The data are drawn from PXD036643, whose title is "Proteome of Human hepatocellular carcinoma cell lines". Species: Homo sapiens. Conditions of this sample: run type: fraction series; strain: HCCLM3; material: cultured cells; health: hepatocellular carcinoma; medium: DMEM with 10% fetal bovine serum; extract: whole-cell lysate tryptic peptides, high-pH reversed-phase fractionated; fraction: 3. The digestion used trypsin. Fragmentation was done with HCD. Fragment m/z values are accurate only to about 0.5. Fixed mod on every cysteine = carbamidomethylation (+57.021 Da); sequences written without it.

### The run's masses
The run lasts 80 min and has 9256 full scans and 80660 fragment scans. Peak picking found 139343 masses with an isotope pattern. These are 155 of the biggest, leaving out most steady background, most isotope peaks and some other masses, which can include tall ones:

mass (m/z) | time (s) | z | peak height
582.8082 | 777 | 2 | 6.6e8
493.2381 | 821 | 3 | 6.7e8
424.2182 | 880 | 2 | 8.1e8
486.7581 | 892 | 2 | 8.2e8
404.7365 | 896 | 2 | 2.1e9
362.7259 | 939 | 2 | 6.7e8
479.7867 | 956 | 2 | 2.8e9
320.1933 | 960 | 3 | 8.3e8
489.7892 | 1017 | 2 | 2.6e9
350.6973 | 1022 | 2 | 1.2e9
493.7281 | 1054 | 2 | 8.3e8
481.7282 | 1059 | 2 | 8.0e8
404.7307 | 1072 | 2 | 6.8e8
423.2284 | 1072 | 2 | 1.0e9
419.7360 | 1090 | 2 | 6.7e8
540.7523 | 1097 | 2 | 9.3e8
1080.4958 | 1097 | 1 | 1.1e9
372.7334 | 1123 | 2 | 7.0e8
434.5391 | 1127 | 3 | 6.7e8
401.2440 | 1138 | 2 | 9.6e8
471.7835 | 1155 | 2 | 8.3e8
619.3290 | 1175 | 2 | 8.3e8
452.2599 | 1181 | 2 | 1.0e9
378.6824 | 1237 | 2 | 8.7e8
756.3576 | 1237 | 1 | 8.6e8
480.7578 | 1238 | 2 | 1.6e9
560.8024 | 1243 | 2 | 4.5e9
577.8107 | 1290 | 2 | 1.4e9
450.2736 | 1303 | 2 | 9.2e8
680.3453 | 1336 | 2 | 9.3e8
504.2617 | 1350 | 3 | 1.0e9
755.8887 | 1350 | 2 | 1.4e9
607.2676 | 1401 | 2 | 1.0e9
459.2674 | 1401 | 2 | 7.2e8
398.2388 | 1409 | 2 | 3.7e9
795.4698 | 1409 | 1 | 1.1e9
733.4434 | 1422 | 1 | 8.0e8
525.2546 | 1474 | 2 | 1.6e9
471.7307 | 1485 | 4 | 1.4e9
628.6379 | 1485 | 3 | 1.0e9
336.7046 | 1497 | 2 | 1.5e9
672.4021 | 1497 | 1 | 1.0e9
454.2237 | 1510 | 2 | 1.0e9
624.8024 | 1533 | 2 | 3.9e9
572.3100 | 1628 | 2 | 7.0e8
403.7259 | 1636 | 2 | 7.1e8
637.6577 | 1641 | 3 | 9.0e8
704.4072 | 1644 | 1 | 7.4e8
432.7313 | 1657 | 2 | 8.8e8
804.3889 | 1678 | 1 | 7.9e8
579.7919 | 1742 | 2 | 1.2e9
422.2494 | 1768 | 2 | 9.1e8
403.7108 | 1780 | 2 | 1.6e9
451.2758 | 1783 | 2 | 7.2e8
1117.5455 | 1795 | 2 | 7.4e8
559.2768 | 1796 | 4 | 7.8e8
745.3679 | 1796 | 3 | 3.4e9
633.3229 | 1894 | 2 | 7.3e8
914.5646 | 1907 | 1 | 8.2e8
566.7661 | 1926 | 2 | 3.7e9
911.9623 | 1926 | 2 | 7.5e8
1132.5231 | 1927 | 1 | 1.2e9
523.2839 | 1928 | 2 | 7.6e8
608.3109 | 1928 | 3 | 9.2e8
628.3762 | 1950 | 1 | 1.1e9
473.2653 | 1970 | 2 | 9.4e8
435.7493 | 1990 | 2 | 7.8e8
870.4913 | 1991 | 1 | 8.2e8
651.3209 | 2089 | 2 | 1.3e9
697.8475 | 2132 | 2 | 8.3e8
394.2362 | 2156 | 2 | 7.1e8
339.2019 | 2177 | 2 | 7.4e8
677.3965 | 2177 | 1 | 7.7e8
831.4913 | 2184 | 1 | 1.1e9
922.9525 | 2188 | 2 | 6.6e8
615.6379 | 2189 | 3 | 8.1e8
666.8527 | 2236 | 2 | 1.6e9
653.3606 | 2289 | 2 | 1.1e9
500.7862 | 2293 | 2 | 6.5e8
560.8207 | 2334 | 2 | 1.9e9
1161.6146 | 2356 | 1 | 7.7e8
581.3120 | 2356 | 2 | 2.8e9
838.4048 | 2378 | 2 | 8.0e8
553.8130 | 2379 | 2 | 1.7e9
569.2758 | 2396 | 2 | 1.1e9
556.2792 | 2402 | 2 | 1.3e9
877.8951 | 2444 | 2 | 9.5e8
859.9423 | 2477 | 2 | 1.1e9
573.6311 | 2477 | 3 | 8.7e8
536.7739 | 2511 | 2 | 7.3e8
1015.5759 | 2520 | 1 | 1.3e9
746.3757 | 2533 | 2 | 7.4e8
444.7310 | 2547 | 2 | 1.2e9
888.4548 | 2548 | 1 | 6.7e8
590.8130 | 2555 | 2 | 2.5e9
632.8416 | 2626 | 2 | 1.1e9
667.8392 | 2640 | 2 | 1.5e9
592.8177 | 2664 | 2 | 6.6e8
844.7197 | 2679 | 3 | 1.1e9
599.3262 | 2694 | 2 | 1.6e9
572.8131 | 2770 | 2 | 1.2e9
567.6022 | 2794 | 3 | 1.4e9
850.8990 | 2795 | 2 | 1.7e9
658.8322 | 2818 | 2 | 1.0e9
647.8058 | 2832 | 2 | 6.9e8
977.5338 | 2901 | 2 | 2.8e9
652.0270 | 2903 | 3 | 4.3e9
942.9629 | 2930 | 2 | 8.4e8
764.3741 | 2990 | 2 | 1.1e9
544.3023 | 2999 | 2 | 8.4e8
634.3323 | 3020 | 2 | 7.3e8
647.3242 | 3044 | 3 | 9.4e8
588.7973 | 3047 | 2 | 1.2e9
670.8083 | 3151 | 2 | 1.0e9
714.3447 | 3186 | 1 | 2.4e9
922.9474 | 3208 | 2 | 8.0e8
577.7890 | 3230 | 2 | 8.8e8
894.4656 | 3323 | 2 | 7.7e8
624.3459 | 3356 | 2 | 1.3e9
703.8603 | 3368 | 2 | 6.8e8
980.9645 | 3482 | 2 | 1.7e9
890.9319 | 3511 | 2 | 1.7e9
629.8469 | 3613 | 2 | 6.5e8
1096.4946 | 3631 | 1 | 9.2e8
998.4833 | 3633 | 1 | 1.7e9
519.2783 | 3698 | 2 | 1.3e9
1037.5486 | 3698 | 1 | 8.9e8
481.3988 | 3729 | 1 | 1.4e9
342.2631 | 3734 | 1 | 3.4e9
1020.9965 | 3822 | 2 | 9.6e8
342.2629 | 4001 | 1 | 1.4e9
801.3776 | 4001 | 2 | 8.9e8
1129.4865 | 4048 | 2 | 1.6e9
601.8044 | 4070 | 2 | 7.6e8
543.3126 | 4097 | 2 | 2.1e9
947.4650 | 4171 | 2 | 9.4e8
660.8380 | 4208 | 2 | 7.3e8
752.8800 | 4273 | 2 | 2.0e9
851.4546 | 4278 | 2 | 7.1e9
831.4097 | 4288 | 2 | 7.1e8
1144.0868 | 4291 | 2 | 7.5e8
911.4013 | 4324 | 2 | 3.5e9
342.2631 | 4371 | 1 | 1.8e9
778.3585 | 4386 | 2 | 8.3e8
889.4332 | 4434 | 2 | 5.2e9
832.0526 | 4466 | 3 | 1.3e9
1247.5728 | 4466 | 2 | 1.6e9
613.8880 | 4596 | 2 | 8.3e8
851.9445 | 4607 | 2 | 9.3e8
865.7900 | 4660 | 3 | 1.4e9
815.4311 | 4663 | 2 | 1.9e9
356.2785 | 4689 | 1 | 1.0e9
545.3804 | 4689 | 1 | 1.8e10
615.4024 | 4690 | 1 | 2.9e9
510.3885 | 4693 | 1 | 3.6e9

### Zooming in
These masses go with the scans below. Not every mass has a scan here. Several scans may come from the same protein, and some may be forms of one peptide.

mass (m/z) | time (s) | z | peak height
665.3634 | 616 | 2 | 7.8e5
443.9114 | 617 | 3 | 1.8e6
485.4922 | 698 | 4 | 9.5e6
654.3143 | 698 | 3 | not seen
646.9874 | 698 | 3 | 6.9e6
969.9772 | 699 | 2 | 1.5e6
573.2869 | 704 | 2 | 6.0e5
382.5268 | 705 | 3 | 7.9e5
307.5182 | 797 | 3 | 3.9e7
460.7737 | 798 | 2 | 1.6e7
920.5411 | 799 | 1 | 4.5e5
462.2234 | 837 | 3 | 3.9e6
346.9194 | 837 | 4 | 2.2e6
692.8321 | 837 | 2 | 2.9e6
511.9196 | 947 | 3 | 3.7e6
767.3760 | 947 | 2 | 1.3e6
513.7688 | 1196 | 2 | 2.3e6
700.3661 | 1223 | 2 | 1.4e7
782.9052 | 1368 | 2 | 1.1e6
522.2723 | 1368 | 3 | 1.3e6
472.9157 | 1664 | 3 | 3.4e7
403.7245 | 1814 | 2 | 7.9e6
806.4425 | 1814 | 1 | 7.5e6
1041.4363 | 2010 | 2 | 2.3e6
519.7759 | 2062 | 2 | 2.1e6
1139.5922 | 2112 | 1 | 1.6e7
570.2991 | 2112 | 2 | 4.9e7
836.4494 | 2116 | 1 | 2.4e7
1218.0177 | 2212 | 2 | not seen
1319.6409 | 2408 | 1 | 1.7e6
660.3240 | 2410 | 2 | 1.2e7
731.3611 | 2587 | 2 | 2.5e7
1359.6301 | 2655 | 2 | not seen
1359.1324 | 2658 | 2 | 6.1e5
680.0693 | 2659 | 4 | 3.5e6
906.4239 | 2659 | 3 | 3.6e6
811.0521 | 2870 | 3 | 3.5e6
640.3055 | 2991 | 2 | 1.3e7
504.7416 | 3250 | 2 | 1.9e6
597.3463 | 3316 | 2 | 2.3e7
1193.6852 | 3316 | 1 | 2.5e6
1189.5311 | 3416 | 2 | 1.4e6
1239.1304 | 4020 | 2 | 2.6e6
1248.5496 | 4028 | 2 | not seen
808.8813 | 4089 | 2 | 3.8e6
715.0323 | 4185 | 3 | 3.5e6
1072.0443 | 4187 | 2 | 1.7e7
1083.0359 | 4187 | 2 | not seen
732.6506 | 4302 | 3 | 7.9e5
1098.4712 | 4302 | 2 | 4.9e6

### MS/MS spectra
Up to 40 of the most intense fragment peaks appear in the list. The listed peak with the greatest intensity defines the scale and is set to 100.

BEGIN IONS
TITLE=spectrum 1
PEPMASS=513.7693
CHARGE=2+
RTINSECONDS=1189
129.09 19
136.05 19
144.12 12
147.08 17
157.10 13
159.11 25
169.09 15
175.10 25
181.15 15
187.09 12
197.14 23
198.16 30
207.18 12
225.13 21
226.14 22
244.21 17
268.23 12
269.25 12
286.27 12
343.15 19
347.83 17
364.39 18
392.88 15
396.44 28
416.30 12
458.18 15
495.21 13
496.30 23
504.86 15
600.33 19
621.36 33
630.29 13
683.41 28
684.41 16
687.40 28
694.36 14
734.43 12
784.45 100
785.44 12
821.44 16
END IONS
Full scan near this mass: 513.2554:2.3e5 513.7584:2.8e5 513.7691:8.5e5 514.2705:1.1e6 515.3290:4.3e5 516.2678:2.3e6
Ion assignments: 175.10 y1 +R, 416.30 y3 +LQ, 600.33 y5 +SP, 687.40 y6 +S, 784.45 y7 +P, 392.88 y7^2, 157.10 y1-H2O, 225.13 b2-H2O, 226.14 b2-NH3, 496.30 b5-H2O or y4-NH3, 504.86 precursor-H2O^2, 785.44 y7 M+1
Candidate peptides:
#1 QNPSSPLQR (90%)

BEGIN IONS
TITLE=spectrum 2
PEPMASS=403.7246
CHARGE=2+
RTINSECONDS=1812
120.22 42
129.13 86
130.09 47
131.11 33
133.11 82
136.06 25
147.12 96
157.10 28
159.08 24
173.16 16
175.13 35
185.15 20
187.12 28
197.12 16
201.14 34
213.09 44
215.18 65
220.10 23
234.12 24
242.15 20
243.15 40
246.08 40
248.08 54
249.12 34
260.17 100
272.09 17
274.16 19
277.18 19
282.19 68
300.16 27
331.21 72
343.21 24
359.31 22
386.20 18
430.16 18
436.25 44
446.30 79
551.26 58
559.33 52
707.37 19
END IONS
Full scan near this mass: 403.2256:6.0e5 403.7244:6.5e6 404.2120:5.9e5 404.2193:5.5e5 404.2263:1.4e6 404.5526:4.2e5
Ion assignments: 147.12 y1 +K, 260.17 y2 +L, 359.31 y3 +V, 446.30 y4 +S, 559.33 y5 +I, 248.08 b2 +SC, 129.13 y1-H2O, 242.15 y2-H2O, 343.21 b3-H2O, 430.16 b4-H2O, 220.10 a2
Candidate peptides:
#1 SCISVLK (95%)
From: E3 ubiquitin-protein ligase TRIM47 (TRIM47, Q96LD4) (or a close relative)

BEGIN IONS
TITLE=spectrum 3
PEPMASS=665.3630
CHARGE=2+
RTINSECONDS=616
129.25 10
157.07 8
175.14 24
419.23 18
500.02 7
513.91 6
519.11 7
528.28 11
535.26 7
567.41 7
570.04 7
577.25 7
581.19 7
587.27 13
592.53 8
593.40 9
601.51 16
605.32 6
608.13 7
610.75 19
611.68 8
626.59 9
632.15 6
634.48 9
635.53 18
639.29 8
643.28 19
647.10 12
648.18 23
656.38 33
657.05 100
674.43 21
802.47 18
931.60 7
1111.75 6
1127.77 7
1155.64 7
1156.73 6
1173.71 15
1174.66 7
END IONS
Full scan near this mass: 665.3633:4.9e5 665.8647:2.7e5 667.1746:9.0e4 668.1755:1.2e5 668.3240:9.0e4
Ion assignments: 175.14 y1 +R, 577.25 y5, 674.43 y6 +P, 802.47 y7 +K, 931.60 y8 +E, 1173.71 y10 +NQ, 587.27 y10^2, 528.28 b4, 157.07 y1-H2O, 639.29 b5-NH3, 129.25 a1, 1174.66 y10 M+1
Candidate peptides:
#1 RNQEKPSTLTR (99%)
From: Ceramide synthase 6 (CERS6, Q6ZMG9)

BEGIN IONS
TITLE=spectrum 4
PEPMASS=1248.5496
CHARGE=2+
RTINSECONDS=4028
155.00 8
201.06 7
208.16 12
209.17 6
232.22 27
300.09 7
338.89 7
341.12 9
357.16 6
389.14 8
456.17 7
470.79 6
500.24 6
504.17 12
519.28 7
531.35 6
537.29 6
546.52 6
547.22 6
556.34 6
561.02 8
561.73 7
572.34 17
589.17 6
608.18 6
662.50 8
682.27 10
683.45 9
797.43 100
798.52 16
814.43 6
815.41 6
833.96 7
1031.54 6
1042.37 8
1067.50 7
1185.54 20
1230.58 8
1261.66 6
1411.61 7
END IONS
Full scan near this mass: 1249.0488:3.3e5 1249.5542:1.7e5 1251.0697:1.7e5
Ion assignments: nothing assigned
Candidate peptides: unidentified

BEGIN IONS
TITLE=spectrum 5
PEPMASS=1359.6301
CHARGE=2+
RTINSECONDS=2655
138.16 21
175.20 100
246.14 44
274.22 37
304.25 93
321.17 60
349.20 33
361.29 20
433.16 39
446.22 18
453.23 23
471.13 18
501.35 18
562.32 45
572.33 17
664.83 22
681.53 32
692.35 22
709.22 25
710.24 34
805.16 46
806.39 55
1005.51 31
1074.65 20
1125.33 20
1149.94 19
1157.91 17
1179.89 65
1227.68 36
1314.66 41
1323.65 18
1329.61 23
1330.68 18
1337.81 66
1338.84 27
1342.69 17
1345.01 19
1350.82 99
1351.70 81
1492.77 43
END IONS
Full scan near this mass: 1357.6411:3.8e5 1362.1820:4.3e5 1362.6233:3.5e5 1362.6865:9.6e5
Ion assignments: 175.20 y1 +R, 304.25 y2 +E, 433.16 y3 +E, 562.32 y4 +E, 274.22 b2 +CL, 361.29 b3 +S, 572.33 b6 +PGG, 709.22 b7 +H, 806.39 b8 +P, 692.35 b7-NH3, 246.14 a2, 1323.65 y10 or b12
Candidate peptides:
#1 CLSPGGHPTYRPAYLLENEEEER via the M+1 peak (95%)
From: FAD synthase (FLAD1, Q8NFF5)

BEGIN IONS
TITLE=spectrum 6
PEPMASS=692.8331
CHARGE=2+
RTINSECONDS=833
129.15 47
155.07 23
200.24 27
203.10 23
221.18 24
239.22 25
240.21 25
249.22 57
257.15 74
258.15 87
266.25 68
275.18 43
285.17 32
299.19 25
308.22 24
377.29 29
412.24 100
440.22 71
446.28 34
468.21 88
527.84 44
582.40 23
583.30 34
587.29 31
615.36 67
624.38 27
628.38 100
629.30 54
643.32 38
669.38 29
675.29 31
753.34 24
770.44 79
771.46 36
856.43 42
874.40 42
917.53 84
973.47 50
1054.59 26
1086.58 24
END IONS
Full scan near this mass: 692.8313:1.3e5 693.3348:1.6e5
Ion assignments: 275.18 y2 +QK, 412.24 y3 +H, 582.40 y5 +AV, 669.38 y6 +S, 770.44 y7 +T, 917.53 y8 +F, 1054.59 y9 +H, 527.84 y9^2, 203.10 b2 +SD, 468.21 b4 +QH, 615.36 b5 +F, 874.40 b8 +TSA, 973.47 b9 +V, 129.15 y1-H2O, 257.15 y2-H2O, 753.34 y7-NH3, 440.22 a4, 587.29 a5, 771.46 y7 M+1
Candidate peptides:
#1 SDQHFTSAVHQK (99%)
From: Unconventional myosin-VI (MYO6, Q9UM54)

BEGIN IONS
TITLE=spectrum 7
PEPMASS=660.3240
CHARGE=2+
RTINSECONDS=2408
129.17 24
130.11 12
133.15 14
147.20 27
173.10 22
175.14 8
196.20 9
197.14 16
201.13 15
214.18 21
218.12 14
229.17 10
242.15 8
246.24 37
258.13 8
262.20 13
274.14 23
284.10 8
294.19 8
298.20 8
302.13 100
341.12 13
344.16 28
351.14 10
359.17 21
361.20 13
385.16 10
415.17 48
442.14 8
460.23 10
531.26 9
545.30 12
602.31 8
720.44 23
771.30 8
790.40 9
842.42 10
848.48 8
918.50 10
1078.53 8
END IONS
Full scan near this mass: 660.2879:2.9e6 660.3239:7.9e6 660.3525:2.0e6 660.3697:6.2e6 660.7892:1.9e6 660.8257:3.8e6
Ion assignments: 147.20 y1 +K, 262.20 y2 +D, 361.20 y3 +V, 460.23 y4 +V, 531.26 y5 +A, 602.31 y6 +A, 302.13 y6^2, 790.40 y8 +GM, 918.50 y10 +GA, 1078.53 y11 +C, 242.15 b2 +QL, 129.17 y1-H2O, 344.16 y3-NH3, 385.16 b3-NH3, 442.14 b4-NH3, 771.30 b8-H2O, 842.42 b9-H2O, 214.18 a2
Candidate peptides:
#1 QLCGAGMAAVVDK (99%)
From: Hexokinase-1 (HK1, P19367)

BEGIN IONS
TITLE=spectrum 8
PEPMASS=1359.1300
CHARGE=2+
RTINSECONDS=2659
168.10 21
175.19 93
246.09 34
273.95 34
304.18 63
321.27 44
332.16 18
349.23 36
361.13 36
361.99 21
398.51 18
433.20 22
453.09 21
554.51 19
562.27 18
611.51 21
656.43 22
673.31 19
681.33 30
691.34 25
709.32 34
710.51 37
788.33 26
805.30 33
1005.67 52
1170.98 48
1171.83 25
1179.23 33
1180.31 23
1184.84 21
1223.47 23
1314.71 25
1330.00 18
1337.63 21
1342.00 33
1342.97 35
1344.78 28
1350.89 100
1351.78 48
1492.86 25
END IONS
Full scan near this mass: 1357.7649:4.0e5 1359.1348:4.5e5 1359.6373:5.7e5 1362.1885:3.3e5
Ion assignments: 175.19 y1 +R, 304.18 y2 +E, 433.20 y3 +E, 562.27 y4 +E, 805.30 y6 +NE, 1179.23 y20^2, 273.95 b2 +CL, 361.13 b3 +S, 709.32 b7, 673.31 y5-H2O, 246.09 a2, 681.33 a7, 691.34 y5 or b7-H2O, 788.33 b8-H2O or y6-NH3
Candidate peptides:
#1 CLSPGGHPTYRPAYLLENEEEER (90%)
From: FAD synthase (FLAD1, Q8NFF5)

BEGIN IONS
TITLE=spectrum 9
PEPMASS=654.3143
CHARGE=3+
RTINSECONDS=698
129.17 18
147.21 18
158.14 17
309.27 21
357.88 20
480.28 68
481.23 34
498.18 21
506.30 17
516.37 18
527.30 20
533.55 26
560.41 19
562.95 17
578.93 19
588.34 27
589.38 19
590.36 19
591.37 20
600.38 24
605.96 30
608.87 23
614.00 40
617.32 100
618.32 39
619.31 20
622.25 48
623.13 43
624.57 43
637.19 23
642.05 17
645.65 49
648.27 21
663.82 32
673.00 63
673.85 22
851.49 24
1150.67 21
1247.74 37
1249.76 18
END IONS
Ion assignments: nothing assigned
Candidate peptides: no reliable match

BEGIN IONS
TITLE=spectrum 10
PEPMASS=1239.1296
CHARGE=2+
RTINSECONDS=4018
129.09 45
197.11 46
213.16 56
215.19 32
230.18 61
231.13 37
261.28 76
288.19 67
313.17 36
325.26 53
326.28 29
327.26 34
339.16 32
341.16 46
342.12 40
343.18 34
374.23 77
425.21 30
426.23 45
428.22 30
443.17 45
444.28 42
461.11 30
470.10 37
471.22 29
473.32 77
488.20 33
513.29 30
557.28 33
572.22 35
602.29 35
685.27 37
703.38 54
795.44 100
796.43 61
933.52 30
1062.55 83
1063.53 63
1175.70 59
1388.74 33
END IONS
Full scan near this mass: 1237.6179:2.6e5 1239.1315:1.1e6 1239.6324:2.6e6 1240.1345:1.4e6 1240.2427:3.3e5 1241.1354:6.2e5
Ion assignments: 261.28 y2 +NK, 374.23 y3 +L, 473.32 y4 +V, 602.29 y5 +E, 703.38 y6 +T, 933.52 y8 +TE, 1062.55 y9 +E, 1175.70 y10 +L, 1388.74 y12 +NV, 215.19 b2 +LT, 129.09 y1-H2O, 197.11 b2-H2O, 325.26 b3-H2O, 426.23 b4-H2O, 513.29 b5-H2O, 1063.53 y9 M+1
Candidate peptides:
#1 LTQTSSTEQLNVLETETEVLNK (99%)
From: WD repeat-containing protein 44 (WDR44, Q5JSH3)

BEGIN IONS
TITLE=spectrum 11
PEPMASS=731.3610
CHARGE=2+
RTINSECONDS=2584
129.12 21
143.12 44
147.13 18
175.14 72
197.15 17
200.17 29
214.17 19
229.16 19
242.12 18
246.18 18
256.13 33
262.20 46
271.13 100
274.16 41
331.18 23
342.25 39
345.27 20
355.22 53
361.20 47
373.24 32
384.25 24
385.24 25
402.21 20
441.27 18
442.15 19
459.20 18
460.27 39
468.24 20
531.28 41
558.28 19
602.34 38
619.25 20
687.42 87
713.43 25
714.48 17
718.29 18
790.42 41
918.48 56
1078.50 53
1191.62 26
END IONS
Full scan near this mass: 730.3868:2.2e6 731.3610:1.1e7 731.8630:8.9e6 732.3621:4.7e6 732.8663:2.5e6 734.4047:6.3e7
Against scan 7, this peptide measures about 142.07 Da heavier. Shared peaks include that scan's y2, y3, y4, y5, y6, y8, y10 and y11. Shifted by that mass: scan 7's b2 to 384.25 (b4 here).
Ion assignments: 147.13 y1 +K, 262.20 y2 +D, 361.20 y3 +V, 460.27 y4 +V, 531.28 y5 +A, 602.34 y6 +A, 790.42 y8 +GM, 918.48 y10 +GA, 1078.50 y11 +C, 1191.62 y12 +L, 143.12 b2 +AA, 271.13 b3 +Q, 384.25 b4 +L, 129.12 y1-H2O
Candidate peptides:
#1 AAQLCGAGMAAVVDK (99%)
From: Hexokinase-1 (HK1, P19367)

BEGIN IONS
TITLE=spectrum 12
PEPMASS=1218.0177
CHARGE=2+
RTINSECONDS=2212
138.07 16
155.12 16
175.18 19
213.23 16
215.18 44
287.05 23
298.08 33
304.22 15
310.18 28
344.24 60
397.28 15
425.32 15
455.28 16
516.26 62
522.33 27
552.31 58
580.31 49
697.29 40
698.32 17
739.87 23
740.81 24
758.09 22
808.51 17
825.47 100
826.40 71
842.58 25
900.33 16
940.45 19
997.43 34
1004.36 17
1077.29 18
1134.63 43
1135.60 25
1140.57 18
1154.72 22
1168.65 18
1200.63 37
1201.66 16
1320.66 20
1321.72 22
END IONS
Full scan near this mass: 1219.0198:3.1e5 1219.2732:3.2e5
Ion assignments: 310.18 y2 +YK, 522.33 y4 +PD, 825.47 y6 +FR, 940.45 y7 +D, 1134.63 y9 +GH, 1320.66 y10 +W, 1168.65 y18^2, 215.18 b2 +VD, 344.24 b3 +E, 580.31 b5 +VH, 900.33 b7 +CC, 808.51 y6-NH3, 552.31 a5, 425.32 y3 or b4-H2O, 1135.60 y9 M+1
Candidate peptides:
#1 VDEVHCCSQWGHDFRPDYK (99%)
From: ATP-dependent DNA helicase Q1 (RECQL, P46063)

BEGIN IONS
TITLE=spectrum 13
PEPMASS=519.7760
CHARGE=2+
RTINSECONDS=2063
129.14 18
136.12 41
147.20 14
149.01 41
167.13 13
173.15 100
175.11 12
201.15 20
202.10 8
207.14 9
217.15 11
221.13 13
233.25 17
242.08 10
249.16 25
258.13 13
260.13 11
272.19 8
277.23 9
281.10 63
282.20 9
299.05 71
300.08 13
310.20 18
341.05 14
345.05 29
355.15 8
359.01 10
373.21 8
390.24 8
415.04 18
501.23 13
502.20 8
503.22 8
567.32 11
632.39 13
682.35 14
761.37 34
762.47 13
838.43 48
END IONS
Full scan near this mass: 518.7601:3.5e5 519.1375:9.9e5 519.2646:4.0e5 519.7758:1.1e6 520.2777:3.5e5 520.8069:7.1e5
Ion assignments: 147.20 y1 +K, 310.20 y2 +Y, 567.32 y5 +GSL, 682.35 y6 +D, 838.43 y8 +GV, 201.15 b2 +TV, 258.13 b3 +G, 129.14 y1-H2O, 173.15 a2, 136.12 imm(Y)
Candidate peptides:
#1 TVGVDGSLYK (99%)
From: Hexokinase-1 (HK1, P19367)

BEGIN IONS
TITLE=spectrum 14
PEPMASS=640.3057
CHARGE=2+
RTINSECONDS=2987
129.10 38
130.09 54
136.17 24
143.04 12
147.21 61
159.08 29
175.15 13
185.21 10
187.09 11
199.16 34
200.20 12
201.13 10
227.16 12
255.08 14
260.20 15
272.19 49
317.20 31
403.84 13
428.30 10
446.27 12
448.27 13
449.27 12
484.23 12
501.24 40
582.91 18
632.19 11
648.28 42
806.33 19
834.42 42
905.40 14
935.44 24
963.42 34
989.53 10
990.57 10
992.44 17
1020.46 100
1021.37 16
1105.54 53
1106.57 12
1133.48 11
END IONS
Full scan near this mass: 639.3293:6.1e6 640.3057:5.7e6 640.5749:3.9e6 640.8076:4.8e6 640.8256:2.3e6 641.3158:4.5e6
Ion assignments: 147.21 y1 +K, 260.20 y2 +I, 317.20 y3 +G, 446.27 y4 +E, 582.91 y9^2, 272.19 b2 +DR, 501.24 b4 +ND, 648.28 b5 +F, 834.42 b6 +W, 963.42 b7 +E, 1020.46 b8 +G, 1133.48 b9 +I, 129.10 y1-H2O, 130.09 y1-NH3, 428.30 y4-H2O, 990.57 y8-H2O, 255.08 b2-NH3, 484.23 b4-NH3, 935.44 a7, 992.44 a8, 159.08 imm(W), 1021.37 b8 M+1
Candidate peptides:
#1 DRNDFWEGIK (99%)
From: WD repeat-containing protein 44 (WDR44, Q5JSH3)

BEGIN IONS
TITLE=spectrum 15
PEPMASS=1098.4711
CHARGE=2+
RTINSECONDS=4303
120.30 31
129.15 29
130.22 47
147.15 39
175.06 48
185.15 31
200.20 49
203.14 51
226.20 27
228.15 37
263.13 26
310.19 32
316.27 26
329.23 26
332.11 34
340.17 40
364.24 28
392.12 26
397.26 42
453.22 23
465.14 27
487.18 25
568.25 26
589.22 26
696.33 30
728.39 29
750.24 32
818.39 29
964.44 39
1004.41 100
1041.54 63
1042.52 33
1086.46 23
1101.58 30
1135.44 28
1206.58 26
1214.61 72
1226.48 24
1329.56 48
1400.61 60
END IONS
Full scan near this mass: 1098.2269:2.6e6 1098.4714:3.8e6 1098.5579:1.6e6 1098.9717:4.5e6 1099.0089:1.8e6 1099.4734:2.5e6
Ion assignments: 147.15 y1 +K, 310.19 y2 +Y, 397.26 y3 +S, 750.24 y6 +SE(+21.98)D, 964.44 y8 +TL, 1101.58 y9 +H, 1214.61 y10 +L, 1329.56 y11 +D, 1400.61 y12 +A, 203.14 b2 +TT, 465.14 b4 +FD, 129.15 y1-H2O, 185.15 b2-H2O, 332.11 b3-H2O, 175.06 a2, 120.30 imm(F)
Candidate peptides:
#1 TTFDEAMADLHTLSEDSYK with a sodium ion in place of a proton (+21.982 Da) (unlocalised) (90%)
From: 14-3-3 protein sigma (SFN, P31947)

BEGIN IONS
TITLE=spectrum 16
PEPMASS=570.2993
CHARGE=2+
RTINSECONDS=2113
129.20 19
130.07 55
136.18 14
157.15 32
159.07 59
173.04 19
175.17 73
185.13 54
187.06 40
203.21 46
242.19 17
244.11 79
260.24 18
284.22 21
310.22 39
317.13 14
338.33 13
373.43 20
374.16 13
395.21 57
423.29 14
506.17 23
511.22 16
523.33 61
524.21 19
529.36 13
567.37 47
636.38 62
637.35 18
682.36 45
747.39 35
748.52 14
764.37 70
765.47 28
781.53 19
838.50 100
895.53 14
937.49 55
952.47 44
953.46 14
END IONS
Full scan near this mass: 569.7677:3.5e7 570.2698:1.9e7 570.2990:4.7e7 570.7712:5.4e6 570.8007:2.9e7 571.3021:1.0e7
Compared with scan 13, this peptide measures about 101.05 Da heavier. The peaks in common include that scan's y2, y5, y6 and y8.
Ion assignments: 310.22 y2 +YK, 423.29 y3 +L, 567.37 y5 +GS, 682.36 y6 +D, 781.53 y7 +V, 838.50 y8 +G, 937.49 y9 +V, 203.21 b2 +TT, 129.20 y1-H2O, 185.13 b2-H2O, 284.22 b3-H2O, 175.17 a2, 136.18 imm(Y)
Candidate peptides:
#1 TTVGVDGSLYK (99%)
From: Hexokinase-1 (HK1, P19367)

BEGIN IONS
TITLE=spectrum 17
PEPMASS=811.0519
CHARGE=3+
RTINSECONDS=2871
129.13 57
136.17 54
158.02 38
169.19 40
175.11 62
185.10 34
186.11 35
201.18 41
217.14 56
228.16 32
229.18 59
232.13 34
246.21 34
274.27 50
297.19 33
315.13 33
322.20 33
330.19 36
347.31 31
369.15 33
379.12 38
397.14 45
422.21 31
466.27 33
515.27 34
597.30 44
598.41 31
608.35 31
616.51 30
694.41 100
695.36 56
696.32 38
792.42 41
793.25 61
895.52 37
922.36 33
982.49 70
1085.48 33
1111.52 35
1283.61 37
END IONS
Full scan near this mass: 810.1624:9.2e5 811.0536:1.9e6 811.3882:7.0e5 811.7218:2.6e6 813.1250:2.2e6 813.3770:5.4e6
Ion assignments: 175.11 y1 +R, 274.27 y2 +V, 694.41 y5 +QEY, 895.52 y7 +SN, 982.49 y8 +S, 1111.52 y9 +E, 1283.61 y11 +AT, 186.11 b2 +NA, 315.13 b3 +E, 922.36 b8, 297.19 b3-H2O, 136.17 imm(Y), 695.36 y5 M+1
Candidate peptides:
#1 NAEDVQHQILATESSNQEYVR (98%)
From: Hyaluronan mediated motility receptor (HMMR, O75330)

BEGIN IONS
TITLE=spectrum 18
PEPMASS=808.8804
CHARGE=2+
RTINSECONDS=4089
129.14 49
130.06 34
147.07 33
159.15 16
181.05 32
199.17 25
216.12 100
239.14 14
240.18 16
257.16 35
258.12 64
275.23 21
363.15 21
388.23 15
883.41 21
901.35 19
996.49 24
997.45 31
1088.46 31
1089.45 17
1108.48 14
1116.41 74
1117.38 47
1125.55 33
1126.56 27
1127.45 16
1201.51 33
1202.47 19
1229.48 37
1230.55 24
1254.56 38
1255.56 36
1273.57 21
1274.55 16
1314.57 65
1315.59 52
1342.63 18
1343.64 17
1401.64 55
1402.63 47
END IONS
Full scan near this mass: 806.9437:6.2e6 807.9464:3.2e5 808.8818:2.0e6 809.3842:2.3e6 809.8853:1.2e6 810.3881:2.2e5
Ion assignments: nothing assigned
Candidate peptides: no peptide assigned

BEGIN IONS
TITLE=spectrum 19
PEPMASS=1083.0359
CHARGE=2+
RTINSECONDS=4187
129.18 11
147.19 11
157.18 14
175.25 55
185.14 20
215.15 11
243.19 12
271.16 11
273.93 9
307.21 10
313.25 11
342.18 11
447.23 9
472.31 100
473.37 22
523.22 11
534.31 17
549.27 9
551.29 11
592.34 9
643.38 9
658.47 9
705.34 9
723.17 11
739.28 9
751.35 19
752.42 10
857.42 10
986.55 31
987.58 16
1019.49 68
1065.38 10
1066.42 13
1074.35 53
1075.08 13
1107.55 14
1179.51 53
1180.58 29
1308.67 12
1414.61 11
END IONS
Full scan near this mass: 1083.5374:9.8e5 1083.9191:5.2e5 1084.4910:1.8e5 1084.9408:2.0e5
Ion assignments: 175.25 y1 +R, 472.31 y4 +LAL, 658.47 y6 +AD, 857.42 y8 +AQ, 986.55 y9 +E, 185.14 b2 +IA, 313.25 b3 +Q, 551.29 b5 +SE(+21.98), 751.35 b7 +AE, 1179.51 b11, 1308.67 b12 +E, 271.16 y2-NH3, 342.18 y3-NH3, 534.31 b5-NH3, 157.18 a2, 523.22 a5, 1074.35 precursor-H2O^2, 473.37 y4 M+1, 752.42 b7 M+1, 987.58 y9 M+1, 1180.58 b11 M+1
Candidate peptides:
#1 IAQSEAELISDEAQADLALR with a sodium ion in place of a proton (+21.982 Da); the site is not settled (40%)
#2 another sequence or form (60%)
From: Unconventional myosin-VI (MYO6, Q9UM54), if the peptide is right

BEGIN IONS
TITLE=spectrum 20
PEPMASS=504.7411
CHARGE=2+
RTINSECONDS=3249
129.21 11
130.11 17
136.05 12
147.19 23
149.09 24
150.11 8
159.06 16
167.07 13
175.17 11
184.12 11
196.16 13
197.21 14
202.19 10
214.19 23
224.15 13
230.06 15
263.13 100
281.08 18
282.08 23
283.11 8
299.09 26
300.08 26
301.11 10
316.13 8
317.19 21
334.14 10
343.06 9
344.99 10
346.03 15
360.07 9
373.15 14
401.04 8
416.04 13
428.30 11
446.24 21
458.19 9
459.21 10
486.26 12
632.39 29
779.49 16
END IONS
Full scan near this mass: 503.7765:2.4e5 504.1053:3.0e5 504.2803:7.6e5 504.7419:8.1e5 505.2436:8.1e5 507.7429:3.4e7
Compared with scan 14, this peptide measures about 271.13 Da lighter. The peaks in common include that scan's y1, y3 and y4. Moved by the same mass: scan 14's b4 to 230.06 (b2 here).
Ion assignments: 147.19 y1 +K, 317.19 y3 +GI, 446.24 y4 +E, 632.39 y5 +W, 779.49 y6 +F, 230.06 b2 +ND, 129.21 y1-H2O, 130.11 y1-NH3, 428.30 y4-H2O, 360.07 b3-NH3, 202.19 a2, 159.06 imm(W)
Candidate peptides:
#1 NDFWEGIK (99%)
From: WD repeat-containing protein 44 (WDR44, Q5JSH3)

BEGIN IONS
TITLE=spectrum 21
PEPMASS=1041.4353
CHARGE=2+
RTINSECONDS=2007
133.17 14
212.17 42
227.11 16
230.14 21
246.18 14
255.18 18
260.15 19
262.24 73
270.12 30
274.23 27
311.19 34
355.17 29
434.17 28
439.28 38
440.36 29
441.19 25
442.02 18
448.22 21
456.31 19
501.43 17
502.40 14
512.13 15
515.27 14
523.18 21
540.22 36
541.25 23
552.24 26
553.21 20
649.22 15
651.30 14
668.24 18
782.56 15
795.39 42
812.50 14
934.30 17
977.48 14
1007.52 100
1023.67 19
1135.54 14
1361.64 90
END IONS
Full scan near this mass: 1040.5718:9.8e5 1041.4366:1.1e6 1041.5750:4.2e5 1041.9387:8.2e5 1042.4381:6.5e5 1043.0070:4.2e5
Ion assignments: 262.24 y2 +SR, 649.22 y6, 1007.52 y9 +PTC, 1135.54 y10 +Q, 1361.64 y12 +PE, 270.12 b3-H2O, 260.15 a3, 448.22 y4 or b4
Candidate peptides:
#1 STVCLCPEQPTCSNADSR (90%)
From: UPF0488 protein C8orf33 (C8orf33, Q9H7E9)

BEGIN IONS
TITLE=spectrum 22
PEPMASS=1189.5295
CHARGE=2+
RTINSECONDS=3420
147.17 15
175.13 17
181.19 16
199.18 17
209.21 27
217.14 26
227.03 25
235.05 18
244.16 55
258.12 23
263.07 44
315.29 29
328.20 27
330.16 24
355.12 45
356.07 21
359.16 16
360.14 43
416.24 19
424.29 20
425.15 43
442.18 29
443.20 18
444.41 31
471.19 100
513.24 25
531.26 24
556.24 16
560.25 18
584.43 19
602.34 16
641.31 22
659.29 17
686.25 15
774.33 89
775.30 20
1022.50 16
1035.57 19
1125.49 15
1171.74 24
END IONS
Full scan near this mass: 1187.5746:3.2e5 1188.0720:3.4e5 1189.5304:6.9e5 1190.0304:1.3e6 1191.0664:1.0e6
Ion assignments: 147.17 y1 +K, 244.16 y2 +P, 315.29 y3 +A, 416.24 y4 +T, 774.33 y7 +PCT, 1035.57 y10 +GGF, 227.03 b2 +EP, 602.34 b5 +FDL, 659.29 b6 +G, 209.21 b2-H2O, 471.19 b4-H2O, 641.31 b6-H2O, 1125.49 b10-NH3, 199.18 a2, 775.30 y7 M+1
Candidate peptides:
#1 EPFDLGEPEQSNGGFPCTTAPK (90%)
From: Endophilin-A2 (SH3GL1, Q99961)

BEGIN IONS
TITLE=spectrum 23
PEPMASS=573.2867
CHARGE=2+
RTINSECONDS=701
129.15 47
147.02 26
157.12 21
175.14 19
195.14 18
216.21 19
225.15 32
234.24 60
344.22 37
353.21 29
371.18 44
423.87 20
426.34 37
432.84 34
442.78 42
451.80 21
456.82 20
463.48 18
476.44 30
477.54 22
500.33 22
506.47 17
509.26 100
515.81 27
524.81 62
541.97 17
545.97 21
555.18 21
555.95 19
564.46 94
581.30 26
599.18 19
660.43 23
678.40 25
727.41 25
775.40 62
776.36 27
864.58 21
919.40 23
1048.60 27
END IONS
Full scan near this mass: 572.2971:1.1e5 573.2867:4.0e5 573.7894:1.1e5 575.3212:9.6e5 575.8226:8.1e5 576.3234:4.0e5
Ion assignments: 147.02 y1 +K, 234.24 y2 +S, 371.18 y3 +H, 599.18 y5 +LD, 727.41 y6 +Q, 864.58 y7 +H, 432.84 y7^2, 476.44 y8^2 +S, 1048.60 y9 +P, 524.81 y9^2, 195.14 b2 +PP, 660.43 b6, 775.40 b7 +D, 456.82 b8^2 +H, 500.33 b9^2 +S, 129.15 y1-H2O, 216.21 y2-H2O, 353.21 y3-H2O, 581.30 y5-H2O, 423.87 y7-H2O^2, 564.46 precursor-H2O^2, 776.36 b7 M+1
Candidate peptides:
#1 PPSHQLDHSK (99%)
From: Rho GTPase-activating protein 1 (ARHGAP1, Q07960)

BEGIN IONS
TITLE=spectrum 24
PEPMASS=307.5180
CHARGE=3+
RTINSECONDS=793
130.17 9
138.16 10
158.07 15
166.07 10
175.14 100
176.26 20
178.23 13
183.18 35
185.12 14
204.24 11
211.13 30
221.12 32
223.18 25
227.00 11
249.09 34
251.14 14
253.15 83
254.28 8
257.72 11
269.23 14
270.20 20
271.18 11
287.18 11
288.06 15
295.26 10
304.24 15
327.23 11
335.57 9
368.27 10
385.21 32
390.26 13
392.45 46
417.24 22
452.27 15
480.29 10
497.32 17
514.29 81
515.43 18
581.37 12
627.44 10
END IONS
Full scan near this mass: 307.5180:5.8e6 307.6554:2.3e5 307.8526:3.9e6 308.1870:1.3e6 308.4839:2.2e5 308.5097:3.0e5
Ion assignments: 175.14 y1 +R, 304.24 y2 +E, 417.24 y3 +L, 514.29 y4 +P, 257.72 y4^2, 392.45 y6^2 +LR, 251.14 b2 +HL, 204.24 b3^2 +R, 253.15 b4^2 +P, 158.07 y1-NH3, 287.18 y2-NH3, 390.26 b3-NH3, 223.18 a2, 515.43 y4 M+1
Candidate peptides:
#1 HLRPLER (99%)
From: E3 ubiquitin-protein ligase TRIM47 (TRIM47, Q96LD4)

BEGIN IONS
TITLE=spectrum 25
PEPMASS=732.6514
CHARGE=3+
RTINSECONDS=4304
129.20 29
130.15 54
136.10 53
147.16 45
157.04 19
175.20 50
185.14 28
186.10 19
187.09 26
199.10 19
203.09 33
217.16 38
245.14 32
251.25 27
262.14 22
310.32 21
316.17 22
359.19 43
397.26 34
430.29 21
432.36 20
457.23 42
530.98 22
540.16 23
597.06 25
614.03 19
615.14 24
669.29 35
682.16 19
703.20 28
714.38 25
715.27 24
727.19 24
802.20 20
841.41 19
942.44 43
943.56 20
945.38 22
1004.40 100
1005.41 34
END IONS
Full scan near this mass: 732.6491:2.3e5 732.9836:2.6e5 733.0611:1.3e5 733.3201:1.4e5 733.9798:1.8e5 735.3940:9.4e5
The same neutral mass as scan 15, at another charge and at about the same time. A modification may sit on another residue here, which would move the fragments between the two sites. The peaks in common include scan 15's b2, y1, y2 and y3.
Ion assignments: 147.16 y1 +K, 310.32 y2 +Y, 397.26 y3 +S, 199.10 y3^2, 841.41 y7, 942.44 y8 +T, 540.16 y9^2 +H, 597.06 y10^2 +L, 802.20 y14^2, 203.09 b2 +TT, 1004.40 b9, 129.20 y1-H2O, 130.15 y1-NH3, 185.14 b2-H2O, 669.29 b12-H2O^2, 175.20 a2, 136.10 imm(Y), 943.56 y8 M+1, 1005.41 b9 M+1
Candidate peptides:
#1 TTFDEAMADLHTLSEDSYK with a sodium ion in place of a proton (+21.982 Da); the site is not settled (90%)
From: 14-3-3 protein sigma (SFN, P31947)

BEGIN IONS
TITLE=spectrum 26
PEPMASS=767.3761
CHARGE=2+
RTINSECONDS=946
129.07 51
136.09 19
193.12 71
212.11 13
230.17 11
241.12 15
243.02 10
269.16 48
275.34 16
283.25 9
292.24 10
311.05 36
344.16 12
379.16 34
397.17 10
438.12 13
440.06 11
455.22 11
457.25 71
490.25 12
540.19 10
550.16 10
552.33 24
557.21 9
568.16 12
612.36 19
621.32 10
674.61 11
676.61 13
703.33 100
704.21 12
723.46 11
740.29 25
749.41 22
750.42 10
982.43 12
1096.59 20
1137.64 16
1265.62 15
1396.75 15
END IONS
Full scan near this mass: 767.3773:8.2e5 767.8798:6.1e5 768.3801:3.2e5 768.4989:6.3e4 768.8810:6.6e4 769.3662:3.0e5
Ion assignments: 275.34 y2 +KK, 438.12 y3 +Y, 552.33 y4 +N, 1137.64 y9, 1265.62 y10 +Q, 1396.75 y11 +M, 269.16 b2 +HM, 397.17 b3 +Q, 612.36 b5 +SQ, 740.29 b6 +Q, 982.43 b8 +LE, 1096.59 b9 +N, 129.07 y1-H2O, 379.16 b3-H2O, 723.46 b6-NH3, 241.12 a2, 136.09 imm(Y)
Candidate peptides:
#1 HMQSQQLENYKK (99%)
From: Dysbindin (DTNBP1, Q96EV8)

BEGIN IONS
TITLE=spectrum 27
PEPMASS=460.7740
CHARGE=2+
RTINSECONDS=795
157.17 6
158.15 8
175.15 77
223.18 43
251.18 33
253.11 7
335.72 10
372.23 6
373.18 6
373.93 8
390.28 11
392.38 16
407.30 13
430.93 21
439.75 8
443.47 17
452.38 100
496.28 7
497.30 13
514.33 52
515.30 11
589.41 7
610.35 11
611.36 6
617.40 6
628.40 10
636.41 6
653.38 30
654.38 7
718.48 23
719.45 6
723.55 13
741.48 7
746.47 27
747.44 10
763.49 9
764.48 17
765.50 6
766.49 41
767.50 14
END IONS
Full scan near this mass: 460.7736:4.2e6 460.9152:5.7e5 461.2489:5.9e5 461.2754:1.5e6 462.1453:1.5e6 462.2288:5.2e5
Same neutral mass as scan 24, at another charge and at about the same time. The peaks in common include that scan's b2, y1, y4 and y6^2.
Ion assignments: 175.15 y1 +R, 514.33 y4 +PLE, 335.72 y5^2 +R, 392.38 y6^2 +L, 251.18 b2 +HL, 407.30 b3 +R, 617.40 b5 +PL, 746.47 b6 +E, 373.93 b6^2, 157.17 y1-H2O, 158.15 y1-NH3, 496.28 y4-H2O, 497.30 y4-NH3, 653.38 y5-NH3, 766.49 y6-NH3, 390.28 b3-NH3, 223.18 a2, 589.41 a5, 718.48 a6, 515.30 y4 M+1, 654.38 y5-NH3 M+1, 747.44 b6 M+1, 767.50 y6-NH3 M+1
Candidate peptides:
#1 HLRPLER (99%)
From: E3 ubiquitin-protein ligase TRIM47 (TRIM47, Q96LD4)

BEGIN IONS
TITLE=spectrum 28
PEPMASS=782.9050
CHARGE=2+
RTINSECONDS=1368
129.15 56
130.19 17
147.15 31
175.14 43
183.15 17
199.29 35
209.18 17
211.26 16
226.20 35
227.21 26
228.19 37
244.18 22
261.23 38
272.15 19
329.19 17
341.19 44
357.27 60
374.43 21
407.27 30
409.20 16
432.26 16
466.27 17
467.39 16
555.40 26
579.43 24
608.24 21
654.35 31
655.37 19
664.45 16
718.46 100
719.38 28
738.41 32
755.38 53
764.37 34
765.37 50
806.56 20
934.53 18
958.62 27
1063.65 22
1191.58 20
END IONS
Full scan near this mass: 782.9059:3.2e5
Ion assignments: 147.15 y1 +K, 261.23 y2 +N, 374.43 y3 +L, 958.62 y9, 341.19 b3 +LLN, 664.45 b6 +EHG, 806.56 b8 +AA, 934.53 b9 +Q, 1063.65 b10 +E, 1191.58 b11 +Q, 129.15 y1-H2O, 244.18 y2-NH3, 209.18 b2-H2O, 718.46 b7-NH3, 199.29 a2, 579.43 a5, 719.38 b7-NH3 M+1
Candidate peptides:
#1 LLNEHGAAQEQLNK (99%)
From: Hyaluronan mediated motility receptor (HMMR, O75330)

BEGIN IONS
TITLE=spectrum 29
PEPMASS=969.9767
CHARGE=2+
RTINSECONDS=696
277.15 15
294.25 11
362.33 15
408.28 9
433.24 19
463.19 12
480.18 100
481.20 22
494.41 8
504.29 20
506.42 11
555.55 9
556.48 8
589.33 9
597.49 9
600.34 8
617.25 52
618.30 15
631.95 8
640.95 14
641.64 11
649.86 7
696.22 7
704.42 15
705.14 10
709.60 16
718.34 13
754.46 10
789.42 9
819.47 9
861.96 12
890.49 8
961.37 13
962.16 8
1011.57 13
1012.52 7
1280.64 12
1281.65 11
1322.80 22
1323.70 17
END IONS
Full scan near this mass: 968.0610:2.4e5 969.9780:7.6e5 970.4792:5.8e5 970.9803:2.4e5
Ion assignments: 362.33 y4, 433.24 y5 +A, 504.29 y6 +A, 1322.80 y14, 294.25 b2 +HR, 480.18 b4 +AD, 617.25 b5 +H, 1011.57 b9, 506.42 b9^2, 649.86 b12^2 +VTS, 718.34 b13^2 +H, 789.42 b15^2 +AA, 277.15 b2-NH3, 463.19 b4-NH3, 600.34 b5-NH3, 696.22 b6-H2O, 1280.64 b12-H2O, 589.33 a5, 481.20 b4 M+1, 618.30 b5 M+1, 1012.52 b9 M+1, 1323.70 y14 M+1
Candidate peptides:
#1 HRADHPPAEVTSHAASGAK (99%)
From: LIM domain and actin-binding protein 1 (LIMA1, Q9UHB6)

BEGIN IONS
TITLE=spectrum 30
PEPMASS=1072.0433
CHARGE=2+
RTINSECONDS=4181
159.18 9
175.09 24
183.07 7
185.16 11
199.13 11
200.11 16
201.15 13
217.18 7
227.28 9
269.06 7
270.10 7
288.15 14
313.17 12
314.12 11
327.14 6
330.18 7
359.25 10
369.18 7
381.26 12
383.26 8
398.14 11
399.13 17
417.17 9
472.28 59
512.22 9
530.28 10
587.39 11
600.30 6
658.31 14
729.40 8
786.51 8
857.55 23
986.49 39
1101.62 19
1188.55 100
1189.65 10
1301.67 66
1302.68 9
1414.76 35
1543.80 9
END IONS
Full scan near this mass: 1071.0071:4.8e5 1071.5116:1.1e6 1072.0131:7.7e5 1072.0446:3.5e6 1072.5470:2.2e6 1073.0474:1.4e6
Ion assignments: 175.09 y1 +R, 288.15 y2 +L, 359.25 y3 +A, 472.28 y4 +L, 587.39 y5 +D, 658.31 y6 +A, 786.51 y7 +Q, 857.55 y8 +A, 986.49 y9 +E, 1101.62 y10 +D, 1188.55 y11 +S, 1301.67 y12 +I, 1414.76 y13 +L, 1543.80 y14 +E, 185.16 b2 +IA, 313.17 b3 +Q, 600.30 b6 +SEA, 729.40 b7 +E, 383.26 b4-NH3, 512.22 b5-NH3, 1189.65 y11 M+1, 1302.68 y12 M+1
Candidate peptides:
#1 IAQSEAELISDEAQADLALR (99%)
From: Unconventional myosin-VI (MYO6, Q9UM54)

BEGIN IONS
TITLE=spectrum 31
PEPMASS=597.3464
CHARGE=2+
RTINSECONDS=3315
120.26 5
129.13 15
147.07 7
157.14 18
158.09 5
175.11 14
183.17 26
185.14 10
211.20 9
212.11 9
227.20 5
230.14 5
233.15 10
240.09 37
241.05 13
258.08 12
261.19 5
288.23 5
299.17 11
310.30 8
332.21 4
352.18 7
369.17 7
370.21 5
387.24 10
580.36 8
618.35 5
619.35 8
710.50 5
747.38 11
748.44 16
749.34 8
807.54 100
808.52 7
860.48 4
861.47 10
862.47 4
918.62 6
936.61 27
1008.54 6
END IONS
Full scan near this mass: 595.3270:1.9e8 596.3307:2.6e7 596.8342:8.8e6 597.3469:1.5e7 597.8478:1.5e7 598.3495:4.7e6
Ion assignments: 175.11 y1 +R, 288.23 y2 +L, 299.17 y5^2 +PIV, 710.50 y6 +I, 807.54 y7 +P, 936.61 y8 +E, 258.08 b2 +EQ, 157.14 y1-H2O, 580.36 y5-NH3, 918.62 y8-H2O, 240.09 b2-H2O, 369.17 b3-H2O, 230.14 a2, 387.24 y3 or b3, 808.52 y7 M+1
Candidate peptides:
#1 EQEPIPIVLR (99%)
From: Rho GTPase-activating protein 1 (ARHGAP1, Q07960)

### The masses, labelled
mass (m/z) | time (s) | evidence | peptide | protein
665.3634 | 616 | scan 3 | RNQEKPSTLTR | CERS6
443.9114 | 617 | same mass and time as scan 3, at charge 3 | RNQEKPSTLTR | CERS6
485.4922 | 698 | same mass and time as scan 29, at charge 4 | HRADHPPAEVTSHAASGAK | LIMA1
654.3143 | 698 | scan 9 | unknown | -
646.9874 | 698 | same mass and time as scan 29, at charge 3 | HRADHPPAEVTSHAASGAK | LIMA1
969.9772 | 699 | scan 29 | HRADHPPAEVTSHAASGAK | LIMA1
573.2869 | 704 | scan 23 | PPSHQLDHSK | ARHGAP1
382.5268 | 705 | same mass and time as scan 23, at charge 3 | PPSHQLDHSK | ARHGAP1
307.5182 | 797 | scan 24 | HLRPLER | TRIM47
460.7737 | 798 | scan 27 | HLRPLER | TRIM47
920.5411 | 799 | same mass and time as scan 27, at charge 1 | HLRPLER | TRIM47
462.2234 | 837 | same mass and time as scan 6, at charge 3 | SDQHFTSAVHQK | MYO6
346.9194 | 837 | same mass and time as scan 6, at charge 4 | SDQHFTSAVHQK | MYO6
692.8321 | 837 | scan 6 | SDQHFTSAVHQK | MYO6
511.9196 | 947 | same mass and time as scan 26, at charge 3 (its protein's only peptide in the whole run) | HMQSQQLENYKK | DTNBP1 (rests on one peptide)
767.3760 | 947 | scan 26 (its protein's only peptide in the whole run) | HMQSQQLENYKK | DTNBP1 (rests on one peptide)
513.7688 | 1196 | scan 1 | QNPSSPLQR | -
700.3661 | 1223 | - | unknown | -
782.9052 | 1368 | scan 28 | LLNEHGAAQEQLNK | HMMR
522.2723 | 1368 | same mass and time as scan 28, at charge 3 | LLNEHGAAQEQLNK | HMMR
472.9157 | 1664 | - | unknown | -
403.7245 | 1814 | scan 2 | SCISVLK | TRIM47 (or a close relative)
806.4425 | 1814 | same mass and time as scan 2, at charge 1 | SCISVLK | TRIM47 (or a close relative)
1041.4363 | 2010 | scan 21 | STVCLCPEQPTCSNADSR | C8orf33
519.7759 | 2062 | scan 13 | TVGVDGSLYK | HK1
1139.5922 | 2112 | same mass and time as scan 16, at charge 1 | TTVGVDGSLYK | HK1
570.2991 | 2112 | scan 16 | TTVGVDGSLYK | HK1
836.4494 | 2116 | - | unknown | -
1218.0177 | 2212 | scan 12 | VDEVHCCSQWGHDFRPDYK | RECQL
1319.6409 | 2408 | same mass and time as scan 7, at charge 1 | QLCGAGMAAVVDK | HK1
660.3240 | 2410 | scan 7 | QLCGAGMAAVVDK | HK1
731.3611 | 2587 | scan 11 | AAQLCGAGMAAVVDK | HK1
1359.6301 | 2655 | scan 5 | CLSPGGHPTYRPAYLLENEEEER via the M+1 peak | FLAD1
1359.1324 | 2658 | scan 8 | CLSPGGHPTYRPAYLLENEEEER | FLAD1
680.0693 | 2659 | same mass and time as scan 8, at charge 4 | CLSPGGHPTYRPAYLLENEEEER | FLAD1
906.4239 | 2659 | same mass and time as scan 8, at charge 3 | CLSPGGHPTYRPAYLLENEEEER | FLAD1
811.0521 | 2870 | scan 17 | NAEDVQHQILATESSNQEYVR | HMMR
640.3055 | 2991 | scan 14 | DRNDFWEGIK | WDR44
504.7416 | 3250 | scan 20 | NDFWEGIK | WDR44
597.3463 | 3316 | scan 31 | EQEPIPIVLR | ARHGAP1
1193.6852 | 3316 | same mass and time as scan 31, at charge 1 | EQEPIPIVLR | ARHGAP1
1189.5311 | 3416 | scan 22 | EPFDLGEPEQSNGGFPCTTAPK | SH3GL1
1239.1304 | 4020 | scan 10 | LTQTSSTEQLNVLETETEVLNK | WDR44
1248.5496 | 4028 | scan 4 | unknown | -
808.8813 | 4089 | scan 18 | unknown | -
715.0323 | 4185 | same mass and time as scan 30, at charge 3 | IAQSEAELISDEAQADLALR | MYO6
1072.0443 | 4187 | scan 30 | IAQSEAELISDEAQADLALR | MYO6
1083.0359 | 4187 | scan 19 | IAQSEAELISDEAQADLALR plus a sodium ion in place of a proton (+21.982 Da), site not determined (only a guess) | MYO6, if the peptide is right
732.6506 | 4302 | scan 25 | TTFDEAMADLHTLSEDSYK with a sodium ion in place of a proton (+21.982 Da); the site is not settled | SFN
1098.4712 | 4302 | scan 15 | TTFDEAMADLHTLSEDSYK, carrying a sodium ion in place of a proton (+21.982 Da) at an undetermined site | SFN

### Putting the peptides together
- Scans 2, 24 and 27: 2 peptides of E3 ubiquitin-protein ligase TRIM47 (TRIM47, Q96LD4). These scans cover residues 185-191 and 630-636 of its 638 residues. 1 of the peptides could also come from a close relative.
- Scans 6 and 30: 2 peptides of Unconventional myosin-VI (MYO6, Q9UM54). These scans cover residues 539-550 and 1016-1035 of its 1294 residues. Scan 19 may belong here too.
- Scans 7, 11, 13 and 16: 4 peptides of Hexokinase-1 (HK1, P19367). These scans cover residues 408-418 and 830-844 of its 917 residues.
- Scans 10, 14 and 20: 3 peptides of WD repeat-containing protein 44 (WDR44, Q5JSH3). These scans cover residues 157-178 and 828-837 of its 913 residues.
- Scans 17 and 28: 2 peptides of Hyaluronan mediated motility receptor (HMMR, O75330). These scans cover residues 490-510 and 607-620 of its 724 residues.
- Scans 23 and 31: 2 peptides of Rho GTPase-activating protein 1 (ARHGAP1, Q07960). These scans cover residues 94-103 and 255-264 of its 439 residues.